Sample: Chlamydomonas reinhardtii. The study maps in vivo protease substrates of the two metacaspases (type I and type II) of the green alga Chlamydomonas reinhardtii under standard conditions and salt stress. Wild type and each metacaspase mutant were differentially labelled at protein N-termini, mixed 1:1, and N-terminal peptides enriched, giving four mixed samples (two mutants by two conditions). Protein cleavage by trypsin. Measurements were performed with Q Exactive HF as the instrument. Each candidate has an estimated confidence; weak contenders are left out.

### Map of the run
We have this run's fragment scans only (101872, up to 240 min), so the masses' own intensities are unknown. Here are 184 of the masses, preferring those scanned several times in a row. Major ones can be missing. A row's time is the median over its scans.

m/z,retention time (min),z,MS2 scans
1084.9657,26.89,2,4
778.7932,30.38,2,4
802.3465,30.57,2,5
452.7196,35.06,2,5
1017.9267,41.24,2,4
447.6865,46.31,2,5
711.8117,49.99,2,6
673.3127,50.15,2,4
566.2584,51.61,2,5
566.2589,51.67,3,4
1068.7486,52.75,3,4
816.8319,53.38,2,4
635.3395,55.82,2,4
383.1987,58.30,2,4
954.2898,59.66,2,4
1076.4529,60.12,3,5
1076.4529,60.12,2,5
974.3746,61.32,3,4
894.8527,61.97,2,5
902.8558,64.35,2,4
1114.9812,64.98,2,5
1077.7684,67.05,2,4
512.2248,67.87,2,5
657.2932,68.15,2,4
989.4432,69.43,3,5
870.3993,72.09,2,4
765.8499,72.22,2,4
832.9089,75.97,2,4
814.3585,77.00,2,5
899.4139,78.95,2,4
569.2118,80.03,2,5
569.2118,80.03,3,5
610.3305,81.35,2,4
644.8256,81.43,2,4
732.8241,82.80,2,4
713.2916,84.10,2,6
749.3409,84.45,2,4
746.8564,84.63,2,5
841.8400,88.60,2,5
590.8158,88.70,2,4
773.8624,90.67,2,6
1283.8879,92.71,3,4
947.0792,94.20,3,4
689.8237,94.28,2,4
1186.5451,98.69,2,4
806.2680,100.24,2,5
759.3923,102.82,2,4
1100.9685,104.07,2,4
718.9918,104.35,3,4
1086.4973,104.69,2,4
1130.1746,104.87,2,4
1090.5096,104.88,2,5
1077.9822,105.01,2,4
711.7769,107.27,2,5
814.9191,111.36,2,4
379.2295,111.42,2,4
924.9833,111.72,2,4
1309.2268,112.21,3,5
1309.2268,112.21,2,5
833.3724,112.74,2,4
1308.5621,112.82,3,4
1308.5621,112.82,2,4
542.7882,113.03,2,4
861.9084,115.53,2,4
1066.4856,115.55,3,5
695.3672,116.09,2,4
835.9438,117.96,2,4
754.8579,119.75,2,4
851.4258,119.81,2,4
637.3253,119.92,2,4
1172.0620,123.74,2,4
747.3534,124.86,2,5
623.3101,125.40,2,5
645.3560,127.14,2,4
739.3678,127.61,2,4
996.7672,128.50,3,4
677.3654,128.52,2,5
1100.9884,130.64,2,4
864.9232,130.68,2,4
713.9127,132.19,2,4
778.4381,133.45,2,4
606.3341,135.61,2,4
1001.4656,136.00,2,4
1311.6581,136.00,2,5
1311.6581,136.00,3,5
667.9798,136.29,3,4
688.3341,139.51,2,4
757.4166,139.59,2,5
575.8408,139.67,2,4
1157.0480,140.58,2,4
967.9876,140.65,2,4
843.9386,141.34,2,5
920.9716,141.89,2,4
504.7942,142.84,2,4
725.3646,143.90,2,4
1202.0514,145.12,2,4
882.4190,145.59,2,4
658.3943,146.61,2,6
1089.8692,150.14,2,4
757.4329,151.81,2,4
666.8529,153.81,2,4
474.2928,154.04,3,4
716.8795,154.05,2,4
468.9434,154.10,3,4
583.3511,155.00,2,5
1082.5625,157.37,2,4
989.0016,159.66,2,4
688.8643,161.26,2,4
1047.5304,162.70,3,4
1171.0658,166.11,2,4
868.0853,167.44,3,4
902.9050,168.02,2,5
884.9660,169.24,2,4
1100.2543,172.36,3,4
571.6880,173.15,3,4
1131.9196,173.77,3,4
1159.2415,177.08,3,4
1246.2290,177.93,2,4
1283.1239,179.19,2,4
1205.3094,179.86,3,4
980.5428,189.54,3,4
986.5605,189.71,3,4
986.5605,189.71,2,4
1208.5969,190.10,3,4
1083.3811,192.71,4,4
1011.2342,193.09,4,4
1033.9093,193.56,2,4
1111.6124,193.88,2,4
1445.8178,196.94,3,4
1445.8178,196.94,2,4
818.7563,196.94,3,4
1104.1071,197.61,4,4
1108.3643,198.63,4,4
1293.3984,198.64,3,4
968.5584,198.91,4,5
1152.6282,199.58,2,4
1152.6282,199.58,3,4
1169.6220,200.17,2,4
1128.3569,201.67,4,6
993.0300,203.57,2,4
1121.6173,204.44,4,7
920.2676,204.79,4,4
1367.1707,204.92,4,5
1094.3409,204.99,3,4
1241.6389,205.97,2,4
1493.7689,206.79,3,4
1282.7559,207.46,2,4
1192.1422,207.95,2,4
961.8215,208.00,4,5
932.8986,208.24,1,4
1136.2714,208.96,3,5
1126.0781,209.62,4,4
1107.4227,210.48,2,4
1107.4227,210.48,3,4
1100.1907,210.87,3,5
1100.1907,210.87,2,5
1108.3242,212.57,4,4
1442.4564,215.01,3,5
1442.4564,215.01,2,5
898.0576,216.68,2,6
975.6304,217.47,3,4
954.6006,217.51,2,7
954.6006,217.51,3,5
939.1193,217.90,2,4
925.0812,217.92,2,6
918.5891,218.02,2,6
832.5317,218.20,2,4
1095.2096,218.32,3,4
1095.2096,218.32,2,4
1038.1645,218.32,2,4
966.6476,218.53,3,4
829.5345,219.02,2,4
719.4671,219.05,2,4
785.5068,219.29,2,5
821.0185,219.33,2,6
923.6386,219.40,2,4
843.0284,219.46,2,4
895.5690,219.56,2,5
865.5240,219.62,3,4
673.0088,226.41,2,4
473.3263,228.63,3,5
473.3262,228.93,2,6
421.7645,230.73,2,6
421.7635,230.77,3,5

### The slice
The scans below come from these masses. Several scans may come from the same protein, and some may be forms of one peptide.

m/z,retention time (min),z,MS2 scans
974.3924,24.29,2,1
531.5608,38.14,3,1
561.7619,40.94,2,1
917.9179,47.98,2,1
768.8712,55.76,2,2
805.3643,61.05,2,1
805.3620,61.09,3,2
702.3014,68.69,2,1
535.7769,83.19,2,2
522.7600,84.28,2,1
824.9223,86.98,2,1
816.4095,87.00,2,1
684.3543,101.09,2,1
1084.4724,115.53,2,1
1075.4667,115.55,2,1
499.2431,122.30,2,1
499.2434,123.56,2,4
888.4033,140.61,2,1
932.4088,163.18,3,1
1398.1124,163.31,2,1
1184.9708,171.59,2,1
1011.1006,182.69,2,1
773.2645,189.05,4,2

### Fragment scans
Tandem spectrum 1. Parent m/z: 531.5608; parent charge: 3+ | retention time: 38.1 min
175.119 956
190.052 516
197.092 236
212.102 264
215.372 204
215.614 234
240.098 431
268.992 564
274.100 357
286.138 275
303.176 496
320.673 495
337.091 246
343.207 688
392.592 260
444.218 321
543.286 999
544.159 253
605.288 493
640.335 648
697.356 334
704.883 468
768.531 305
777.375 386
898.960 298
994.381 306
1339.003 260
Labelled peaks: y5 = 543.286; y1 = 175.119; y3 = 343.207; y6 = 640.335; b1 = 190.052; y6²⁺ = 320.673; int(SEG) = 274.100; y7 = 697.356; b2 = 337.091
Candidate: (+42.01)-M(+15.99)M(+15.99)QSSEGAGPAEPAR
Chance of being right: 99%

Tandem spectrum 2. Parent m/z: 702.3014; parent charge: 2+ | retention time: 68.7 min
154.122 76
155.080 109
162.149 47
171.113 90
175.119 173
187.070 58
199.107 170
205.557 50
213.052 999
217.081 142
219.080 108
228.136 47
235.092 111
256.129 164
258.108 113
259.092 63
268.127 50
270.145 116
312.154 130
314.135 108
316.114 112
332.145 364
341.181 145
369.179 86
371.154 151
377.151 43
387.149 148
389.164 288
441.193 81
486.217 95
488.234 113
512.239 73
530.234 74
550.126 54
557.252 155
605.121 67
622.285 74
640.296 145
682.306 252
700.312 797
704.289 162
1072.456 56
Labelled peaks: y7 = 700.312; y3 = 332.145; y4 = 389.164; y7-H2O = 682.306; int(PT) = 199.107; int(GPT) = 256.129; b7 = 704.289; b6 = 557.252; y4-H2O = 371.154; b4 = 387.149; b7-CH4SO = 640.296; y2-H2O = 217.081; int(PDV) = 312.154; b3 = 258.108; y5 = 488.234; int(GEE) = 316.114; y2 = 235.092; int(GP) = 155.080; int(AM(+15.99)) = 219.080; y3-H2O = 314.135; b5 = 486.217; int(VA) = 171.113; int(EE) = 259.092; int(GE) = 187.070; b11 = 1072.456
Candidate: AGEEVAM(+15.99)PDVGPTD
Chance of being right: 99%

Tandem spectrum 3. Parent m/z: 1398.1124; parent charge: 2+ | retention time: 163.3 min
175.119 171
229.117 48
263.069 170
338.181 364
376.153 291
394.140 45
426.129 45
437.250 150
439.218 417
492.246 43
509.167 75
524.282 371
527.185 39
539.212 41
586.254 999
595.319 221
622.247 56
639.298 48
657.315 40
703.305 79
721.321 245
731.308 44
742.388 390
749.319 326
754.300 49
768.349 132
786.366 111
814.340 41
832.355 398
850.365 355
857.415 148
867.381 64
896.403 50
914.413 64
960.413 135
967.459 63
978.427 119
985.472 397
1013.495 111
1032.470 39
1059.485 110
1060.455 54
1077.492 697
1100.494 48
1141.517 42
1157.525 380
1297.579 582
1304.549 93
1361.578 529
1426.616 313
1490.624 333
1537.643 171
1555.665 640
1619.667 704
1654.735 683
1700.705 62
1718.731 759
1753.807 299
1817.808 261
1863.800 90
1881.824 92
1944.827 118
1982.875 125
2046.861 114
Labelled peaks: b5 = 586.254; y15 = 1718.731; y14 = 1619.667; b9 = 1077.492; y15-CH4SO = 1654.735; y14-CH4SO = 1555.665; y12-CH4SO = 1297.579; y12 = 1361.578; b4 = 439.218; b7-H2O = 832.355; y8 = 985.472; y6 = 742.388; y10 = 1157.525; y4 = 524.282; y2 = 338.181; b7 = 850.365; y13 = 1490.624; b6 = 749.319; y13-CH4SO = 1426.616; y16-CH4SO = 1753.807; int(LDM(+15.99)) = 376.153; y16 = 1817.808; a6 = 721.321; y5 = 595.319; y1 = 175.119; int(DM(+15.99)) = 263.069; y3 = 437.250; y7 = 857.415; b8-H2O = 960.413; b8 = 978.427; b9-CH4SO = 1013.495; b7-CH4SO = 786.366; b9-H2O = 1059.485; y11 = 1304.549; y8-H2O = 967.459; y9 = 1100.494; int(LD) = 229.117; b6-H2O = 731.308; int(YTQV) = 492.246
Candidate: (-17.03)-QVLDM(+15.99)YTQVVEEGM(+15.99)GDQDFASVYR
Chance of being right: 99%

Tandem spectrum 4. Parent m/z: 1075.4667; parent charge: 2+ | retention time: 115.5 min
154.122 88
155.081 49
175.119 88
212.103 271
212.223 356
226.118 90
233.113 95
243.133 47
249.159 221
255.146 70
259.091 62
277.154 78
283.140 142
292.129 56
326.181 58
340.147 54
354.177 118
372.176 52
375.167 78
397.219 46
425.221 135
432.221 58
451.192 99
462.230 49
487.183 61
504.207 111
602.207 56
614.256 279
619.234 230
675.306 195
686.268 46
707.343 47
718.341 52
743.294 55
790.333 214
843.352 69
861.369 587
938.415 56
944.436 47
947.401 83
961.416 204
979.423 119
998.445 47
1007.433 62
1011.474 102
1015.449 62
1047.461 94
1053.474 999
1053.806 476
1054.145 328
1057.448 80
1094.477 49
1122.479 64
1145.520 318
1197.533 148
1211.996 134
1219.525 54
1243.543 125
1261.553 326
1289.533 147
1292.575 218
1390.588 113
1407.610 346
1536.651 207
Labelled peaks: y7 = 861.369; y12 = 1407.610; a11 = 1261.553; y10 = 1145.520; b5 = 614.256; a2 = 212.103; int(PNYED) = 619.234; y11 = 1292.575; y6 = 790.333; y13 = 1536.651; y5 = 675.306; b11 = 1289.533; y12-NH3 = 1390.588; int(PNYE) = 504.207; b4 = 451.192; y1 = 175.119; y16-NH3²⁺ = 947.401; y9-NH3 = 1057.448; int(PNY) = 375.167; y7-H2O = 843.352; y3 = 432.221; b6 = 743.294
Candidate: (-17.03)-QQPNYEDFANVADNEQER
Chance of being right: 90%

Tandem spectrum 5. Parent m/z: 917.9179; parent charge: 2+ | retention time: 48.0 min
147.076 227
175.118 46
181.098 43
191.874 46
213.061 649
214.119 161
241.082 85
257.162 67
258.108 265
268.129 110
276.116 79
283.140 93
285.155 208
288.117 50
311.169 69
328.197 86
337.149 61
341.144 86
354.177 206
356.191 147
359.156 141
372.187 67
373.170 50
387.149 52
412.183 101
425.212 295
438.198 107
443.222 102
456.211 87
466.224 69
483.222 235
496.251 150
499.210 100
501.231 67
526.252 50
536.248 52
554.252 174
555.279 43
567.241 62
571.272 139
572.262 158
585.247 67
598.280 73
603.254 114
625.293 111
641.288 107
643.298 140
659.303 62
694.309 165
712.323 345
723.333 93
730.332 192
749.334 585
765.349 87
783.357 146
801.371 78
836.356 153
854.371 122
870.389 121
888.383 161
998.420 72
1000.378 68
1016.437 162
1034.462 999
Labelled peaks: y10 = 1034.462; y7 = 749.334; b9-H2O = 712.323; b6-H2O = 425.212; y2-H2O = 258.108; y1 = 147.076; b4 = 285.155; b9 = 730.332; b7-H2O = 554.252; y10-H2O = 1016.437; b3 = 214.119; b7 = 572.262; y8 = 836.356; b5 = 356.191; b10-H2O = 783.357; y3-H2O = 359.156; b8 = 643.298; int(PTSPTS) = 571.272; b8-H2O = 625.293; b6 = 443.222; a5 = 328.197; y2 = 276.116; b10 = 801.371; int(SPTS) = 373.170; int(ASE) = 288.117
Candidate: AAAAASEASAPTSPTSSTEQ
Chance of being right: 99%

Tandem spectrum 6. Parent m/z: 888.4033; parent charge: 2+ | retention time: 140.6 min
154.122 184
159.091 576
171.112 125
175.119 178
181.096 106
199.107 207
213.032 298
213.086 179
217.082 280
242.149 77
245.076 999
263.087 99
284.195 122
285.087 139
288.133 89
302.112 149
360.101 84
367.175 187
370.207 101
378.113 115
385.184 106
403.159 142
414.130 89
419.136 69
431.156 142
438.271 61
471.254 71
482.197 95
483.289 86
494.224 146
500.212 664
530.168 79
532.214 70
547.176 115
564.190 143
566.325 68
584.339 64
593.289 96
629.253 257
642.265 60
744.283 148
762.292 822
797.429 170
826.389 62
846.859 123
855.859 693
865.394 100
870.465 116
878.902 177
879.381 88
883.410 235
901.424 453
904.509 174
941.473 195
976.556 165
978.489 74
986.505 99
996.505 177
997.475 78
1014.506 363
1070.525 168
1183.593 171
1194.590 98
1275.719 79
Labelled peaks: y2-H2O = 245.076; y6 = 762.292; int(PTWD) = 500.212; W immonium = 159.091; b9 = 901.424; b10 = 1014.506; int(PTWDE) = 629.253; b9-H2O = 883.410; int(PT) = 199.107; int(PTW-H2O) = 367.175; b10-H2O = 996.505; int(WD) = 302.112; y6-H2O = 744.283; y4 = 564.190; int(WDE) = 431.156; int(TWD) = 403.159; b2 = 171.112; b3 = 284.195; y3 = 378.113; int(PT-H2O) = 181.096; int(PTW) = 385.184; int(GLAQ) = 370.207; y2 = 263.087; a10 = 986.505; b12-H2O = 1194.590; int(TW) = 288.133; b5 = 483.289; y3-H2O = 360.101; b10-NH3 = 997.475; int(GLA) = 242.149; b6-H2O = 566.325; b6 = 584.339
Candidate: IGLAQTSDDLPTWDED
Chance of being right: 99%

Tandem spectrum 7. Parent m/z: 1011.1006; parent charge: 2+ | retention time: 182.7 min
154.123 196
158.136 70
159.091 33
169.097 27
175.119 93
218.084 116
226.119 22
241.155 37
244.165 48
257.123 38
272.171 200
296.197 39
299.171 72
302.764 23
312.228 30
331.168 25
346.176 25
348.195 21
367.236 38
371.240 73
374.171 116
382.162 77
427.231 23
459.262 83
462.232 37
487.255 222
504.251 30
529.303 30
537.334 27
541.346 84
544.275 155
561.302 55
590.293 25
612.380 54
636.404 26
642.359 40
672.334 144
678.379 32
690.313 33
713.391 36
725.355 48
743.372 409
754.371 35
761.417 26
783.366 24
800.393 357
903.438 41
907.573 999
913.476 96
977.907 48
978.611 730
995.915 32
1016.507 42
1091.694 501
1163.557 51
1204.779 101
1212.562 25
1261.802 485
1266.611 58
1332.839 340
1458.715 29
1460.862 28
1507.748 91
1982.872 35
Labelled peaks: y8 = 907.573; y9 = 978.611; y10 = 1091.694; y12 = 1261.802; b7-NH3 = 743.372; b8-NH3 = 800.393; y13 = 1332.839; b4-NH3 = 487.255; y2 = 272.171; b5-NH3 = 544.275; b6-NH3 = 672.334; b3-NH3 = 374.171; y11 = 1204.779; b9-NH3 = 913.476; y1 = 175.119; y5 = 541.346; y3 = 371.240; int(LGQ) = 299.171; b5 = 561.302; y6 = 612.380; int(PK(+70.04)) = 296.197; int(APK(+70.04)) = 367.236; int(GQA) = 257.123; int(YLGQ) = 462.232; int(AP) = 169.097; int(PK(+70.04)AGIV) = 636.404
Candidate: QVYLGQAGLLAPK(+70.04)AGIVPR
Chance of being right: 90%

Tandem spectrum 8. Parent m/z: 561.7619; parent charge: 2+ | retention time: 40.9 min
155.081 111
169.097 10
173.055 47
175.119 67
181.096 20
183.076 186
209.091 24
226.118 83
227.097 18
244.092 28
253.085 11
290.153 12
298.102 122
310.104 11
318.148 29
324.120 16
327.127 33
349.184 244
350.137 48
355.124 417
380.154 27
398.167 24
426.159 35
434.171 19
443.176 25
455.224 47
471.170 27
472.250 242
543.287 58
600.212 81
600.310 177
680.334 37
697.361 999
Labelled peaks: y7 = 697.361; b4 = 355.124; y7²⁺ = 349.184; y4 = 472.250; b2 = 183.076; y6 = 600.310; b3 = 298.102; a2 = 155.081; int(GAP) = 226.118; y1 = 175.119; y5 = 543.287; y4-NH3 = 455.224; int(DG) = 173.055; y7-NH3 = 680.334; b5 = 426.159; a4 = 327.127; int(ADG) = 244.092; a5 = 398.167; int(AP) = 169.097
Candidate: (-17.03)-QADGAPGAPAER
Chance of being right: 99%

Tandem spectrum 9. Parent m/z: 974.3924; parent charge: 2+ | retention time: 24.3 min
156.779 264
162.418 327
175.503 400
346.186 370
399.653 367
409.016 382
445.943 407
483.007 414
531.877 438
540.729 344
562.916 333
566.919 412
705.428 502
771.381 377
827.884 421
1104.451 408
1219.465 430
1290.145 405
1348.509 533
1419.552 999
Labelled peaks: y12 = 1419.552; y11 = 1348.509; y10 = 1219.465; y9 = 1104.451; y3 = 346.186
Candidate: AAEEQAEDQEEEQDNGR
Chance of being right: 90%

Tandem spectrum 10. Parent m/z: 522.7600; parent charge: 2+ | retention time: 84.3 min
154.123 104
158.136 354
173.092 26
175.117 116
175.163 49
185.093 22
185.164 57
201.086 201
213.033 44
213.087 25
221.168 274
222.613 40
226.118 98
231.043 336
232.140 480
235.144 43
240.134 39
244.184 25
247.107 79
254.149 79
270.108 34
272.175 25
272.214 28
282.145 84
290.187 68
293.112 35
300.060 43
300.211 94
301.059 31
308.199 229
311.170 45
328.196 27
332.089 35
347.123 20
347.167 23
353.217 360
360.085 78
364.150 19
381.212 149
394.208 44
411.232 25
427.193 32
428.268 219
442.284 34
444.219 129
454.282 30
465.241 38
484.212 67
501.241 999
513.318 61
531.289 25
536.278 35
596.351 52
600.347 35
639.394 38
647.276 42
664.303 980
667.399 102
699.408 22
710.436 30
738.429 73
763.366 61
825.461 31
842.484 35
Labelled peaks: y5 = 501.241; y6 = 664.303; y2 = 232.140; a4 = 353.217; b4 = 381.212; y4 = 444.219; y1 = 175.117; b3 = 282.145; a3 = 254.149; y5-NH3 = 484.212; y7 = 763.366; y6-NH3 = 647.276; int(GPD) = 270.108; y4-NH3 = 427.193; int(PD) = 213.087; y3 = 347.167; int(PD-CO) = 185.093
Candidate: (-17.03)-QGLVYGPDGR
Chance of being right: 99%

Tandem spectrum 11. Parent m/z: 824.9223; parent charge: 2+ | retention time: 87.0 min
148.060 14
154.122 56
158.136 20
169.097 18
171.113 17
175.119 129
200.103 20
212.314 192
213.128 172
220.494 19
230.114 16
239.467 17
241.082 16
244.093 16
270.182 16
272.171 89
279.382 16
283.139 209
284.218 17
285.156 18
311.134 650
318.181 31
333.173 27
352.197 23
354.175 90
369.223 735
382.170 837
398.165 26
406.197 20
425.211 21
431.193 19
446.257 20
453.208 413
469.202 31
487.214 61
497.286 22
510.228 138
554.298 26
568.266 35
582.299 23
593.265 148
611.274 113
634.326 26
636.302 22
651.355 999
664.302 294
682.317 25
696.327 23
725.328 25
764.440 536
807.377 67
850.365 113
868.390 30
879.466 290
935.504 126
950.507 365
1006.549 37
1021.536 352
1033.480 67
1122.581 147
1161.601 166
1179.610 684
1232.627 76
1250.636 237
Labelled peaks: y6 = 651.355; b5-NH3 = 382.170; y3 = 369.223; y12 = 1179.610; b4-NH3 = 311.134; y7 = 764.440; b6-NH3 = 453.208; y9 = 950.507; y10 = 1021.536; y8 = 879.466; y13 = 1250.636; int(PGQ) = 283.139; y12-H2O = 1161.601; y11 = 1122.581; b7-NH3 = 510.228; y1 = 175.119; b8-NH3 = 611.274; y2 = 272.171; y13-H2O = 1232.627; b11-NH3 = 868.390; y6-NH3 = 634.326; y5 = 554.298; b9-NH3 = 682.317; y3-NH3 = 352.197; y4 = 497.286; b2 = 200.103; int(AGT) = 230.114
Candidate: QAGAAAGTAADLPGQPPR
Chance of being right: 99%

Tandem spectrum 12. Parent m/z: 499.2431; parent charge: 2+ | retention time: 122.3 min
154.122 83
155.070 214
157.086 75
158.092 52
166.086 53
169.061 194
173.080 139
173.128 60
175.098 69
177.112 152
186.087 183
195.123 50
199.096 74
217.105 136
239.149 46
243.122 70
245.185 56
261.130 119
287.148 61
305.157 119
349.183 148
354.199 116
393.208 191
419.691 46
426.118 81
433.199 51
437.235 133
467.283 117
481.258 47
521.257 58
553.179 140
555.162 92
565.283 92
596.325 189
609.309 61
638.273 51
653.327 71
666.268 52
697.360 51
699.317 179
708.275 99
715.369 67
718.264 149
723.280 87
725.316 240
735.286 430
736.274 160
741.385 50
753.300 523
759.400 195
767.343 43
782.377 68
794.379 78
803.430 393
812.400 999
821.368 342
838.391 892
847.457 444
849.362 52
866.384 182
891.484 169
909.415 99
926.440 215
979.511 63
Labelled peaks: y7 = 812.400; a8 = 838.391; b7 = 753.300; b7-H2O = 735.286; y8 = 926.440; b2-NH3 = 169.061; b2 = 186.087; b8 = 866.384; b7-NH3 = 736.274; b5 = 553.179; y8-NH3 = 909.415; y2 = 245.185; b6 = 666.268; a2 = 158.092; b8-NH3 = 849.362; a6 = 638.273
Candidate: ANSEELSLI + a sodium ion in place of a proton (+21.982 Da) (site open)
Chance of being right: 90%

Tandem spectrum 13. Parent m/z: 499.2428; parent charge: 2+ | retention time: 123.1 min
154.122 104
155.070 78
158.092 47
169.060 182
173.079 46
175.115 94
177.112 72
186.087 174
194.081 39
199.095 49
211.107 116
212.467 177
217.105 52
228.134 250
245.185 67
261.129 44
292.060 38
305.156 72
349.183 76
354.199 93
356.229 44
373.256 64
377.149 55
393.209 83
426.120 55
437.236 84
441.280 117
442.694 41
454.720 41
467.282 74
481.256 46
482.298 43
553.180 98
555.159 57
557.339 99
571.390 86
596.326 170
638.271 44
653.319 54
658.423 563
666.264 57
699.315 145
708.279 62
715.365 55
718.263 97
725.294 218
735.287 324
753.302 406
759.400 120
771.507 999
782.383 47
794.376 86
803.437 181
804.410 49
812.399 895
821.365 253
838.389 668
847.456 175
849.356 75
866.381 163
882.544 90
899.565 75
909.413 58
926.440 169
The same precursor as scan 12. A modification may sit on another residue here, which would move the fragments between the two sites. Recurring here: scan 12's b2, b5, b6, b7, b8, y2, y7 and y8.
Labelled peaks: y7 = 812.399; a8 = 838.389; b7 = 753.302; b7-H2O = 735.287; b2-NH3 = 169.060; b2 = 186.087; y5 = 596.326; y8 = 926.440; b8 = 866.381; b5 = 553.180; y7-H2O = 794.376; b8-NH3 = 849.356; y2 = 245.185; y8-NH3 = 909.413; b6 = 666.264; a2 = 158.092; a6 = 638.271
Candidate: ANSEELSLI with a sodium ion in place of a proton (+21.982 Da) (unlocalised)
Chance of being right: 90%

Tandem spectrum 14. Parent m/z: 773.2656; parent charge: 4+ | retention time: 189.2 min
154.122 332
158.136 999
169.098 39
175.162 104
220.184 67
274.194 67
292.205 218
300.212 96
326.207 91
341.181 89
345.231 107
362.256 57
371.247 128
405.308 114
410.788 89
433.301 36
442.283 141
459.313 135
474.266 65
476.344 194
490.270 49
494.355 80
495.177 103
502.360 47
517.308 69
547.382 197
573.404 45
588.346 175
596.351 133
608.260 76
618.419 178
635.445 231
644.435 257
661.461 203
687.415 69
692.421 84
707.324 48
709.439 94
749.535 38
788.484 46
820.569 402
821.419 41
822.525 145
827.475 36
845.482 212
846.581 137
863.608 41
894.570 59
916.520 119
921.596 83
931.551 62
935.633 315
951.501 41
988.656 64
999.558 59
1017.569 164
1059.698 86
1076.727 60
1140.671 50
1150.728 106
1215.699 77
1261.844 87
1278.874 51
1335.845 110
Labelled peaks: none made
Candidate: not identified

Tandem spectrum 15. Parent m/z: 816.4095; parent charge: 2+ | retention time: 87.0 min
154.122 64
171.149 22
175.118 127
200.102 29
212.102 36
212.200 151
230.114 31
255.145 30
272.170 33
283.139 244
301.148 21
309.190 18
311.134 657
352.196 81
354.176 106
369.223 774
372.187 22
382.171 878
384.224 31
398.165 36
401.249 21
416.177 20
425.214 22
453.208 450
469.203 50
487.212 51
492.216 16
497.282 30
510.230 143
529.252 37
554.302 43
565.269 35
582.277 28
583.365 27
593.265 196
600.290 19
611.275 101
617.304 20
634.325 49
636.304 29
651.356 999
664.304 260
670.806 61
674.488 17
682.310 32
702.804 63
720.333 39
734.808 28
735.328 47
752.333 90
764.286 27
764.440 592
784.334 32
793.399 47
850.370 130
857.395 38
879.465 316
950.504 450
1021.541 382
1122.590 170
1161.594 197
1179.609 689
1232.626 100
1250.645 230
Compared with scan 11, the neutral mass is about 17.03 Da lighter. Shared peaks include scan 11's y6, y7, y8, y9, y10, y11, y12 and y13.
Labelled peaks: y6 = 651.356; b5 = 382.171; y3 = 369.223; y12 = 1179.609; b4 = 311.134; y7 = 764.440; y9 = 950.504; b6 = 453.208; y10 = 1021.541; y8 = 879.465; b9-H2O = 664.304; a4 = 283.139; y13 = 1250.645; y12-H2O = 1161.594; b8-H2O = 593.265; y11 = 1122.590; b7 = 510.230; b11-H2O = 850.370; y1 = 175.118; a5 = 354.176; b8 = 611.275; y13-H2O = 1232.626; y3-NH3 = 352.196; y6-NH3 = 634.325; y5 = 554.302; a3 = 212.102; y2 = 272.170; b9 = 682.310; int(AGT) = 230.114; y4 = 497.282; y2-NH3 = 255.145; int(AGA) = 200.102; a6 = 425.214; int(AAGT) = 301.148; b7-H2O = 492.216
Candidate: (-17.03)-QAGAAAGTAADLPGQPPR
Chance of being right: 99%

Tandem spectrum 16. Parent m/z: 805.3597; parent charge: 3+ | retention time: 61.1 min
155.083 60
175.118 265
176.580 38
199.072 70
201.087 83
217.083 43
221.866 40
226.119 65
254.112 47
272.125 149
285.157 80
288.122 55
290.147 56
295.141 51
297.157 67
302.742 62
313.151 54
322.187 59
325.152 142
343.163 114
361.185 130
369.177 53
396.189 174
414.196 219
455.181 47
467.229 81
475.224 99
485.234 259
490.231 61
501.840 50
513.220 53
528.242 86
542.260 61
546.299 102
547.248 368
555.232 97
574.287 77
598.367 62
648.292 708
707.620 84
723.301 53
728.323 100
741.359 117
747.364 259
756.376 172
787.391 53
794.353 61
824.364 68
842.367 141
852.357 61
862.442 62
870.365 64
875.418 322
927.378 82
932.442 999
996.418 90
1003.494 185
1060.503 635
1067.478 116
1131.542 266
Labelled peaks: y10 = 932.442; y6 = 648.292; y12 = 1060.503; y5 = 547.248; y9 = 875.418; y13 = 1131.542; y1 = 175.118; b6 = 485.234; y7 = 747.364; b5 = 414.196; y11 = 1003.494; b5-H2O = 396.189; b3 = 272.125; b4-H2O = 325.152; b11 = 842.367; y3 = 361.185; b14 = 1067.478; b4 = 343.163; b9 = 728.323; b2 = 201.087; b6-H2O = 467.229; int(AAAA) = 285.157; int(SE-H2O) = 199.072; b11-H2O = 824.364; int(PGA) = 226.119; b7 = 542.260; y4 = 490.231; int(GP) = 155.083; y2 = 290.147; int(ASE) = 288.122; int(PGAS) = 313.151; b3-H2O = 254.112; int(SE) = 217.083
Candidate: EAAAAAGGEGGPGASEAGAGAGVTGEADR
Chance of being right: 90%

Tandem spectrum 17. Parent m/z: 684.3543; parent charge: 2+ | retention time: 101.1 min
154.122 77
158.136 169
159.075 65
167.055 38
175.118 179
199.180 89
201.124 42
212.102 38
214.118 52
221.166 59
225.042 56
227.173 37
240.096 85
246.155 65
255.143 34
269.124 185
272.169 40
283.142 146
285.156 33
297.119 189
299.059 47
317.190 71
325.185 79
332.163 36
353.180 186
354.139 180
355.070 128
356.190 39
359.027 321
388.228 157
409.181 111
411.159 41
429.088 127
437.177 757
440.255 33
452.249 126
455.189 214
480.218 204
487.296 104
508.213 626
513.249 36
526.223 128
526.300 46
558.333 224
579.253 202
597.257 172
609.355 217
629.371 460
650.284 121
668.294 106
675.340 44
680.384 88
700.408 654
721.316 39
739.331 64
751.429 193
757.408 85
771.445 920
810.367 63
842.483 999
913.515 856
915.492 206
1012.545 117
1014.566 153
Labelled peaks: y10 = 842.483; y9 = 771.445; y11 = 913.515; b6-H2O = 437.177; y8 = 700.408; b7-H2O = 508.213; y7 = 629.371; y6 = 558.333; b6 = 455.189; b8-H2O = 579.253; b4 = 297.119; a4 = 269.124; b5 = 354.139; y1 = 175.118; b8 = 597.257; y4 = 388.228; y12 = 1014.566; b7 = 526.223; b9-H2O = 650.284; b9 = 668.294; y5 = 487.296; y3 = 317.190; y2 = 246.155; int(GT) = 159.075; b10 = 739.331; b11 = 810.367; int(AAA) = 214.118; precursor-H2O²⁺ = 675.340; b10-H2O = 721.316; int(AAAA) = 285.156
Candidate: (-17.03)-QGGAGTAAAAAAVAAAR
Chance of being right: 99%

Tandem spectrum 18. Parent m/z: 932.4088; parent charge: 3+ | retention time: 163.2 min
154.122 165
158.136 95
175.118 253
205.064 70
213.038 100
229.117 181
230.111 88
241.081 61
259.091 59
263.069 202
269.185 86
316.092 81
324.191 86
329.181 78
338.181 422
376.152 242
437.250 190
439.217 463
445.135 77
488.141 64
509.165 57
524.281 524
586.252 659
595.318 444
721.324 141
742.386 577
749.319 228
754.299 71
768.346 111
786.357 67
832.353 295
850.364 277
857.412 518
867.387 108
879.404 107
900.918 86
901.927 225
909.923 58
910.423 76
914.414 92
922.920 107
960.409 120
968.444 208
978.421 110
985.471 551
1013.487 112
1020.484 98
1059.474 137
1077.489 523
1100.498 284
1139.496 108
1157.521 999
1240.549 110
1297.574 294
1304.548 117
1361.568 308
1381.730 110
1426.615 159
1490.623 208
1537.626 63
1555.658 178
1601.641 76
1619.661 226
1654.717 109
Same neutral mass as scan 3, in a different charge state and at about the same time. The peaks in common include that scan's y7, y8, y9, y10, y11, y12, y13 and y14.
Labelled peaks: y10 = 1157.521; b5 = 586.252; y6 = 742.386; y8 = 985.471; y4 = 524.281; b9 = 1077.489; y7 = 857.412; b4 = 439.217; y5 = 595.318; y2 = 338.181; y12 = 1361.568; b7-H2O = 832.353; y12-CH4SO = 1297.574; y9 = 1100.498; b7 = 850.364; y1 = 175.118; int(LDM(+15.99)) = 376.152; b6 = 749.319; y14 = 1619.661; y8-NH3 = 968.444; y13 = 1490.623; int(DM(+15.99)) = 263.069; y3 = 437.250; int(LD) = 229.117; y14-CH4SO = 1555.658; y13-CH4SO = 1426.615; a6 = 721.324; b9-H2O = 1059.474; b8-H2O = 960.409; y11 = 1304.548; b9-CH4SO = 1013.487; y11-CH4SO = 1240.549; b8 = 978.421; int(TQ) = 230.111; b3 = 324.191; int(TQV) = 329.181; y14-H2O = 1601.641; int(GM(+15.99)) = 205.064; int(EE-H2O) = 241.081; int(EE) = 259.091
Candidate: (-17.03)-QVLDM(+15.99)YTQVVEEGM(+15.99)GDQDFASVYR
Chance of being right: 99%

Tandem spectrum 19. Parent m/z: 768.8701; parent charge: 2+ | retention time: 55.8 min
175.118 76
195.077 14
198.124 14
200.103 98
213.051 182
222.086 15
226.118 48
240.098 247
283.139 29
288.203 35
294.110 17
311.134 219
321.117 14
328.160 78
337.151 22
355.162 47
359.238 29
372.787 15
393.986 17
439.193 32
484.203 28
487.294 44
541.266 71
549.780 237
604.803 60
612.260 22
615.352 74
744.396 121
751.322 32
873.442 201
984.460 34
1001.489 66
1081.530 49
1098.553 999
Labelled peaks: y9 = 1098.553; b2 = 240.098; y9²⁺ = 549.780; b3 = 311.134; y7 = 873.442; y6 = 744.396; int(QA) = 200.103; int(QAQ) = 328.160; y1 = 175.118; y5 = 615.352; y9-NH3²⁺ = 541.266; y8 = 1001.489; y10-H2O²⁺ = 604.803; y9-NH3 = 1081.530; int(QP) = 226.118; int(PQE) = 355.162; y4 = 487.294; y2 = 288.203; y8-NH3 = 984.460; b4 = 439.193; a3 = 283.139; y3 = 359.238; int(PQEE) = 484.203; int(PQEEQ) = 612.260; int(PQE-H2O) = 337.151; b3-NH3 = 294.110; b2-H2O = 222.086; int(QP-CO) = 198.124
Candidate: (-17.03)-QQAQPQEEQQALR
Chance of being right: 99%

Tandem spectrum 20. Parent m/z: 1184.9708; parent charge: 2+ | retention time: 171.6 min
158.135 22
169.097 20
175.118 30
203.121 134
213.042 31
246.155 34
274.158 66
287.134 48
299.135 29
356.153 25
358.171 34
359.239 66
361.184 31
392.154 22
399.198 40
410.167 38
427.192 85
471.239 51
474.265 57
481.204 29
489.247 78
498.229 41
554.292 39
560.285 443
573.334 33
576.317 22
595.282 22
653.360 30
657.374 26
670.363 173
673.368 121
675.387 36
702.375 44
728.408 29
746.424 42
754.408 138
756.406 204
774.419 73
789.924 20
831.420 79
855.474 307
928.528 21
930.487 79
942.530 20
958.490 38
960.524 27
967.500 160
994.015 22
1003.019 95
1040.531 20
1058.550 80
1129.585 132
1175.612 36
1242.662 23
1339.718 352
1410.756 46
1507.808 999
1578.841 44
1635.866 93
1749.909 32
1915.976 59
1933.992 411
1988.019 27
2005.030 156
Labelled peaks: none made
Candidate: unassigned

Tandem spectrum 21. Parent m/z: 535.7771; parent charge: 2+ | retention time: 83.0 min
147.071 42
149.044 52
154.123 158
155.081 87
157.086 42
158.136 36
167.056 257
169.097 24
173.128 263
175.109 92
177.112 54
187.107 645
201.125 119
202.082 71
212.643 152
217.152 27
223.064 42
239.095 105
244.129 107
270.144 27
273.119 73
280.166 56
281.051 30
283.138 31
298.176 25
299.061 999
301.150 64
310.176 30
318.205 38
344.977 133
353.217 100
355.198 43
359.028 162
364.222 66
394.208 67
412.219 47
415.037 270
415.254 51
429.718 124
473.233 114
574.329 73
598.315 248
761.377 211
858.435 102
Labelled peaks: y2 = 187.107; a2 = 173.128; y7 = 598.315; b2 = 201.125; b5 = 473.233; y3 = 244.129; int(SNA) = 273.119; y4 = 301.150; int(PSL-H2O) = 280.166; int(PSLGG) = 412.219; int(PSLG) = 355.198; y4-H2O = 283.138; b3-H2O = 270.144; int(PSL) = 298.176; y2-H2O = 169.097
Candidate: SLSNAPSLGGPA
Chance of being right: 90%

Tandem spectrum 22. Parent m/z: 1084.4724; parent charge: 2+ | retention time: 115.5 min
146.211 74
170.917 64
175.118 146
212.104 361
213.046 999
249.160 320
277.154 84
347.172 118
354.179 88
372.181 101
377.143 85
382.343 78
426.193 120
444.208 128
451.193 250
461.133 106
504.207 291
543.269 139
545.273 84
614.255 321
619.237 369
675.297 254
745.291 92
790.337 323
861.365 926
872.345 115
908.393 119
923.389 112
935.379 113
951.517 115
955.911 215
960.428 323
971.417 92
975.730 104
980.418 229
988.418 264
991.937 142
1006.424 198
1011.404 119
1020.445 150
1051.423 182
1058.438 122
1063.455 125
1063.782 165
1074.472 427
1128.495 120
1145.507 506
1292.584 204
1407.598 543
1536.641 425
Labelled peaks: y7 = 861.365; y12 = 1407.598; y10 = 1145.507; y9 = 1074.472; y13 = 1536.641; y8 = 960.428; y6 = 790.337; b5-NH3 = 614.255; int(PNYE) = 504.207; y5 = 675.297; b4-NH3 = 451.193; y16²⁺ = 955.911; y11 = 1292.584; y1 = 175.118; y10-NH3 = 1128.495; y17-NH3²⁺ = 1011.404; b3 = 354.179
Candidate: QQPNYEDFANVADNEQER picked at isotope +1
Chance of being right: 95%

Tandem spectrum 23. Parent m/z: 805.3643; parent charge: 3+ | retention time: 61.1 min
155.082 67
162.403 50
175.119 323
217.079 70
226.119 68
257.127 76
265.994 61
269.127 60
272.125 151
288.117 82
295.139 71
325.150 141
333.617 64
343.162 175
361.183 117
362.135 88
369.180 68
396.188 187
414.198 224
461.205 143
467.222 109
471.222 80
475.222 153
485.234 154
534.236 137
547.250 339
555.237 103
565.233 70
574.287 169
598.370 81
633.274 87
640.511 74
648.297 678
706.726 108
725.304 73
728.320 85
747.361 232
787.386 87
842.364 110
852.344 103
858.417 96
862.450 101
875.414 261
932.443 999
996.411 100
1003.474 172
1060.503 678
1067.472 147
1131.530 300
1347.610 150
The same precursor as scan 16 and at about the same time. Shared peaks include scan 16's y5, y6, y7, y9, y10, y11, y12 and y13.
Labelled peaks: y10 = 932.443; y6 = 648.297; y12 = 1060.503; y5 = 547.250; y1 = 175.119; y13 = 1131.530; y9 = 875.414; y7 = 747.361; b5 = 414.198; b5-H2O = 396.188; b4 = 343.162; y11 = 1003.474; b6 = 485.234; b3 = 272.125; y15 = 1347.610; b14 = 1067.472; b4-H2O = 325.150; y3 = 361.183; b11 = 842.364; b6-H2O = 467.222; b9 = 728.320; int(ASE) = 288.117; int(AAGG) = 257.127; int(PGA) = 226.119; int(GP) = 155.082; int(GGPG) = 269.127
Candidate: EAAAAAGGEGGPGASEAGAGAGVTGEADR
Chance of being right: 99%

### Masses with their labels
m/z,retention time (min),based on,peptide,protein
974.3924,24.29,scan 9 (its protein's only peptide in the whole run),AAEEQAEDQEEEQDNGR,Uncharacterized protein (A0A2K3CQ53) (rests on one peptide)
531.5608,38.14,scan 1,(+42.01)-M(+15.99)M(+15.99)QSSEGAGPAEPAR,UspA domain-containing protein (A0A2K3CZ86)
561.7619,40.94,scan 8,(-17.03)-QADGAPGAPAER,GBP1
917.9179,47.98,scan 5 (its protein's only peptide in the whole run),AAAAASEASAPTSPTSSTEQ,Uncharacterized protein (A0A2K3DWT8) (rests on one peptide)
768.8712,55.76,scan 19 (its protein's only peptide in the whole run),(-17.03)-QQAQPQEEQQALR,Uncharacterized protein (A0A2K3D948) (rests on one peptide)
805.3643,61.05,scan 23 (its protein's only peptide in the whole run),EAAAAAGGEGGPGASEAGAGAGVTGEADR,Multiple myeloma tumor-associated protein 2-like N-terminal domain-containing protein (A0A2K3CNJ3) (rests on one peptide)
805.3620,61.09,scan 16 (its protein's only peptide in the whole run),EAAAAAGGEGGPGASEAGAGAGVTGEADR,Multiple myeloma tumor-associated protein 2-like N-terminal domain-containing protein (A0A2K3CNJ3) (rests on one peptide)
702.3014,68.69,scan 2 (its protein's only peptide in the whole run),AGEEVAM(+15.99)PDVGPTD,Uncharacterized protein (A0A2K3D9K8) (rests on one peptide)
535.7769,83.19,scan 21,SLSNAPSLGGPA,UspA domain-containing protein (A0A2K3CZ86)
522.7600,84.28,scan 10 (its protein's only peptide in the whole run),(-17.03)-QGLVYGPDGR,Aldehyde dehydrogenase domain-containing protein (A0A2K3D385) (rests on one peptide)
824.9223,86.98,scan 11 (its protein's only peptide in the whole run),QAGAAAGTAADLPGQPPR,UBX domain-containing protein (A0A2K3E6Y7) (rests on one peptide)
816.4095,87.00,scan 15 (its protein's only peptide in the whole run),(-17.03)-QAGAAAGTAADLPGQPPR,UBX domain-containing protein (A0A2K3E6Y7) (rests on one peptide)
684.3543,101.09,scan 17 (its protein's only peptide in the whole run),(-17.03)-QGGAGTAAAAAAVAAAR,Uncharacterized protein (A0A2K3E074) (rests on one peptide)
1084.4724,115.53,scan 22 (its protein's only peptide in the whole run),QQPNYEDFANVADNEQER picked at isotope +1,O-methyltransferase (A0A2K3D833) (rests on one peptide)
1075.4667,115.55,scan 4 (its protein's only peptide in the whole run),(-17.03)-QQPNYEDFANVADNEQER,O-methyltransferase (A0A2K3D833) (rests on one peptide)
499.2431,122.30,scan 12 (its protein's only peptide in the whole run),ANSEELSLI with a sodium ion in place of a proton (+21.982 Da) (unlocalised),ppa1 (rests on one peptide)
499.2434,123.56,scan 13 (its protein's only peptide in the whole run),ANSEELSLI + a sodium ion in place of a proton (+21.982 Da) (site open),ppa1 (rests on one peptide)
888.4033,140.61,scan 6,IGLAQTSDDLPTWDED,RING-type E3 ubiquitin transferase (A0A2K3CNN0)
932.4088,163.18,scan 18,(-17.03)-QVLDM(+15.99)YTQVVEEGM(+15.99)GDQDFASVYR,3-hydroxyisobutyrate dehydrogenase (A0A2K3CYQ5)
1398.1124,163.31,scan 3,(-17.03)-QVLDM(+15.99)YTQVVEEGM(+15.99)GDQDFASVYR,3-hydroxyisobutyrate dehydrogenase (A0A2K3CYQ5)
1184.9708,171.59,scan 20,unlabelled,-
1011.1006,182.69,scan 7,QVYLGQAGLLAPK(+70.04)AGIVPR,3-hydroxyisobutyrate dehydrogenase (A0A2K3CYQ5)
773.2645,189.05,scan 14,unlabelled,-

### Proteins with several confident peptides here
- Scans 1 and 21: 2 peptides of UspA domain-containing protein (CHLRE_13g565250v5, A0A2K3CZ86). These scans cover residues 1-15 and 212-223 of its 223 residues.
- Scans 3, 7 and 18: 2 peptides of 3-hydroxyisobutyrate dehydrogenase (CHLRE_14g630859v5, A0A2K3CYQ5). These scans cover residues 143-161 and 356-379 of its 403 residues.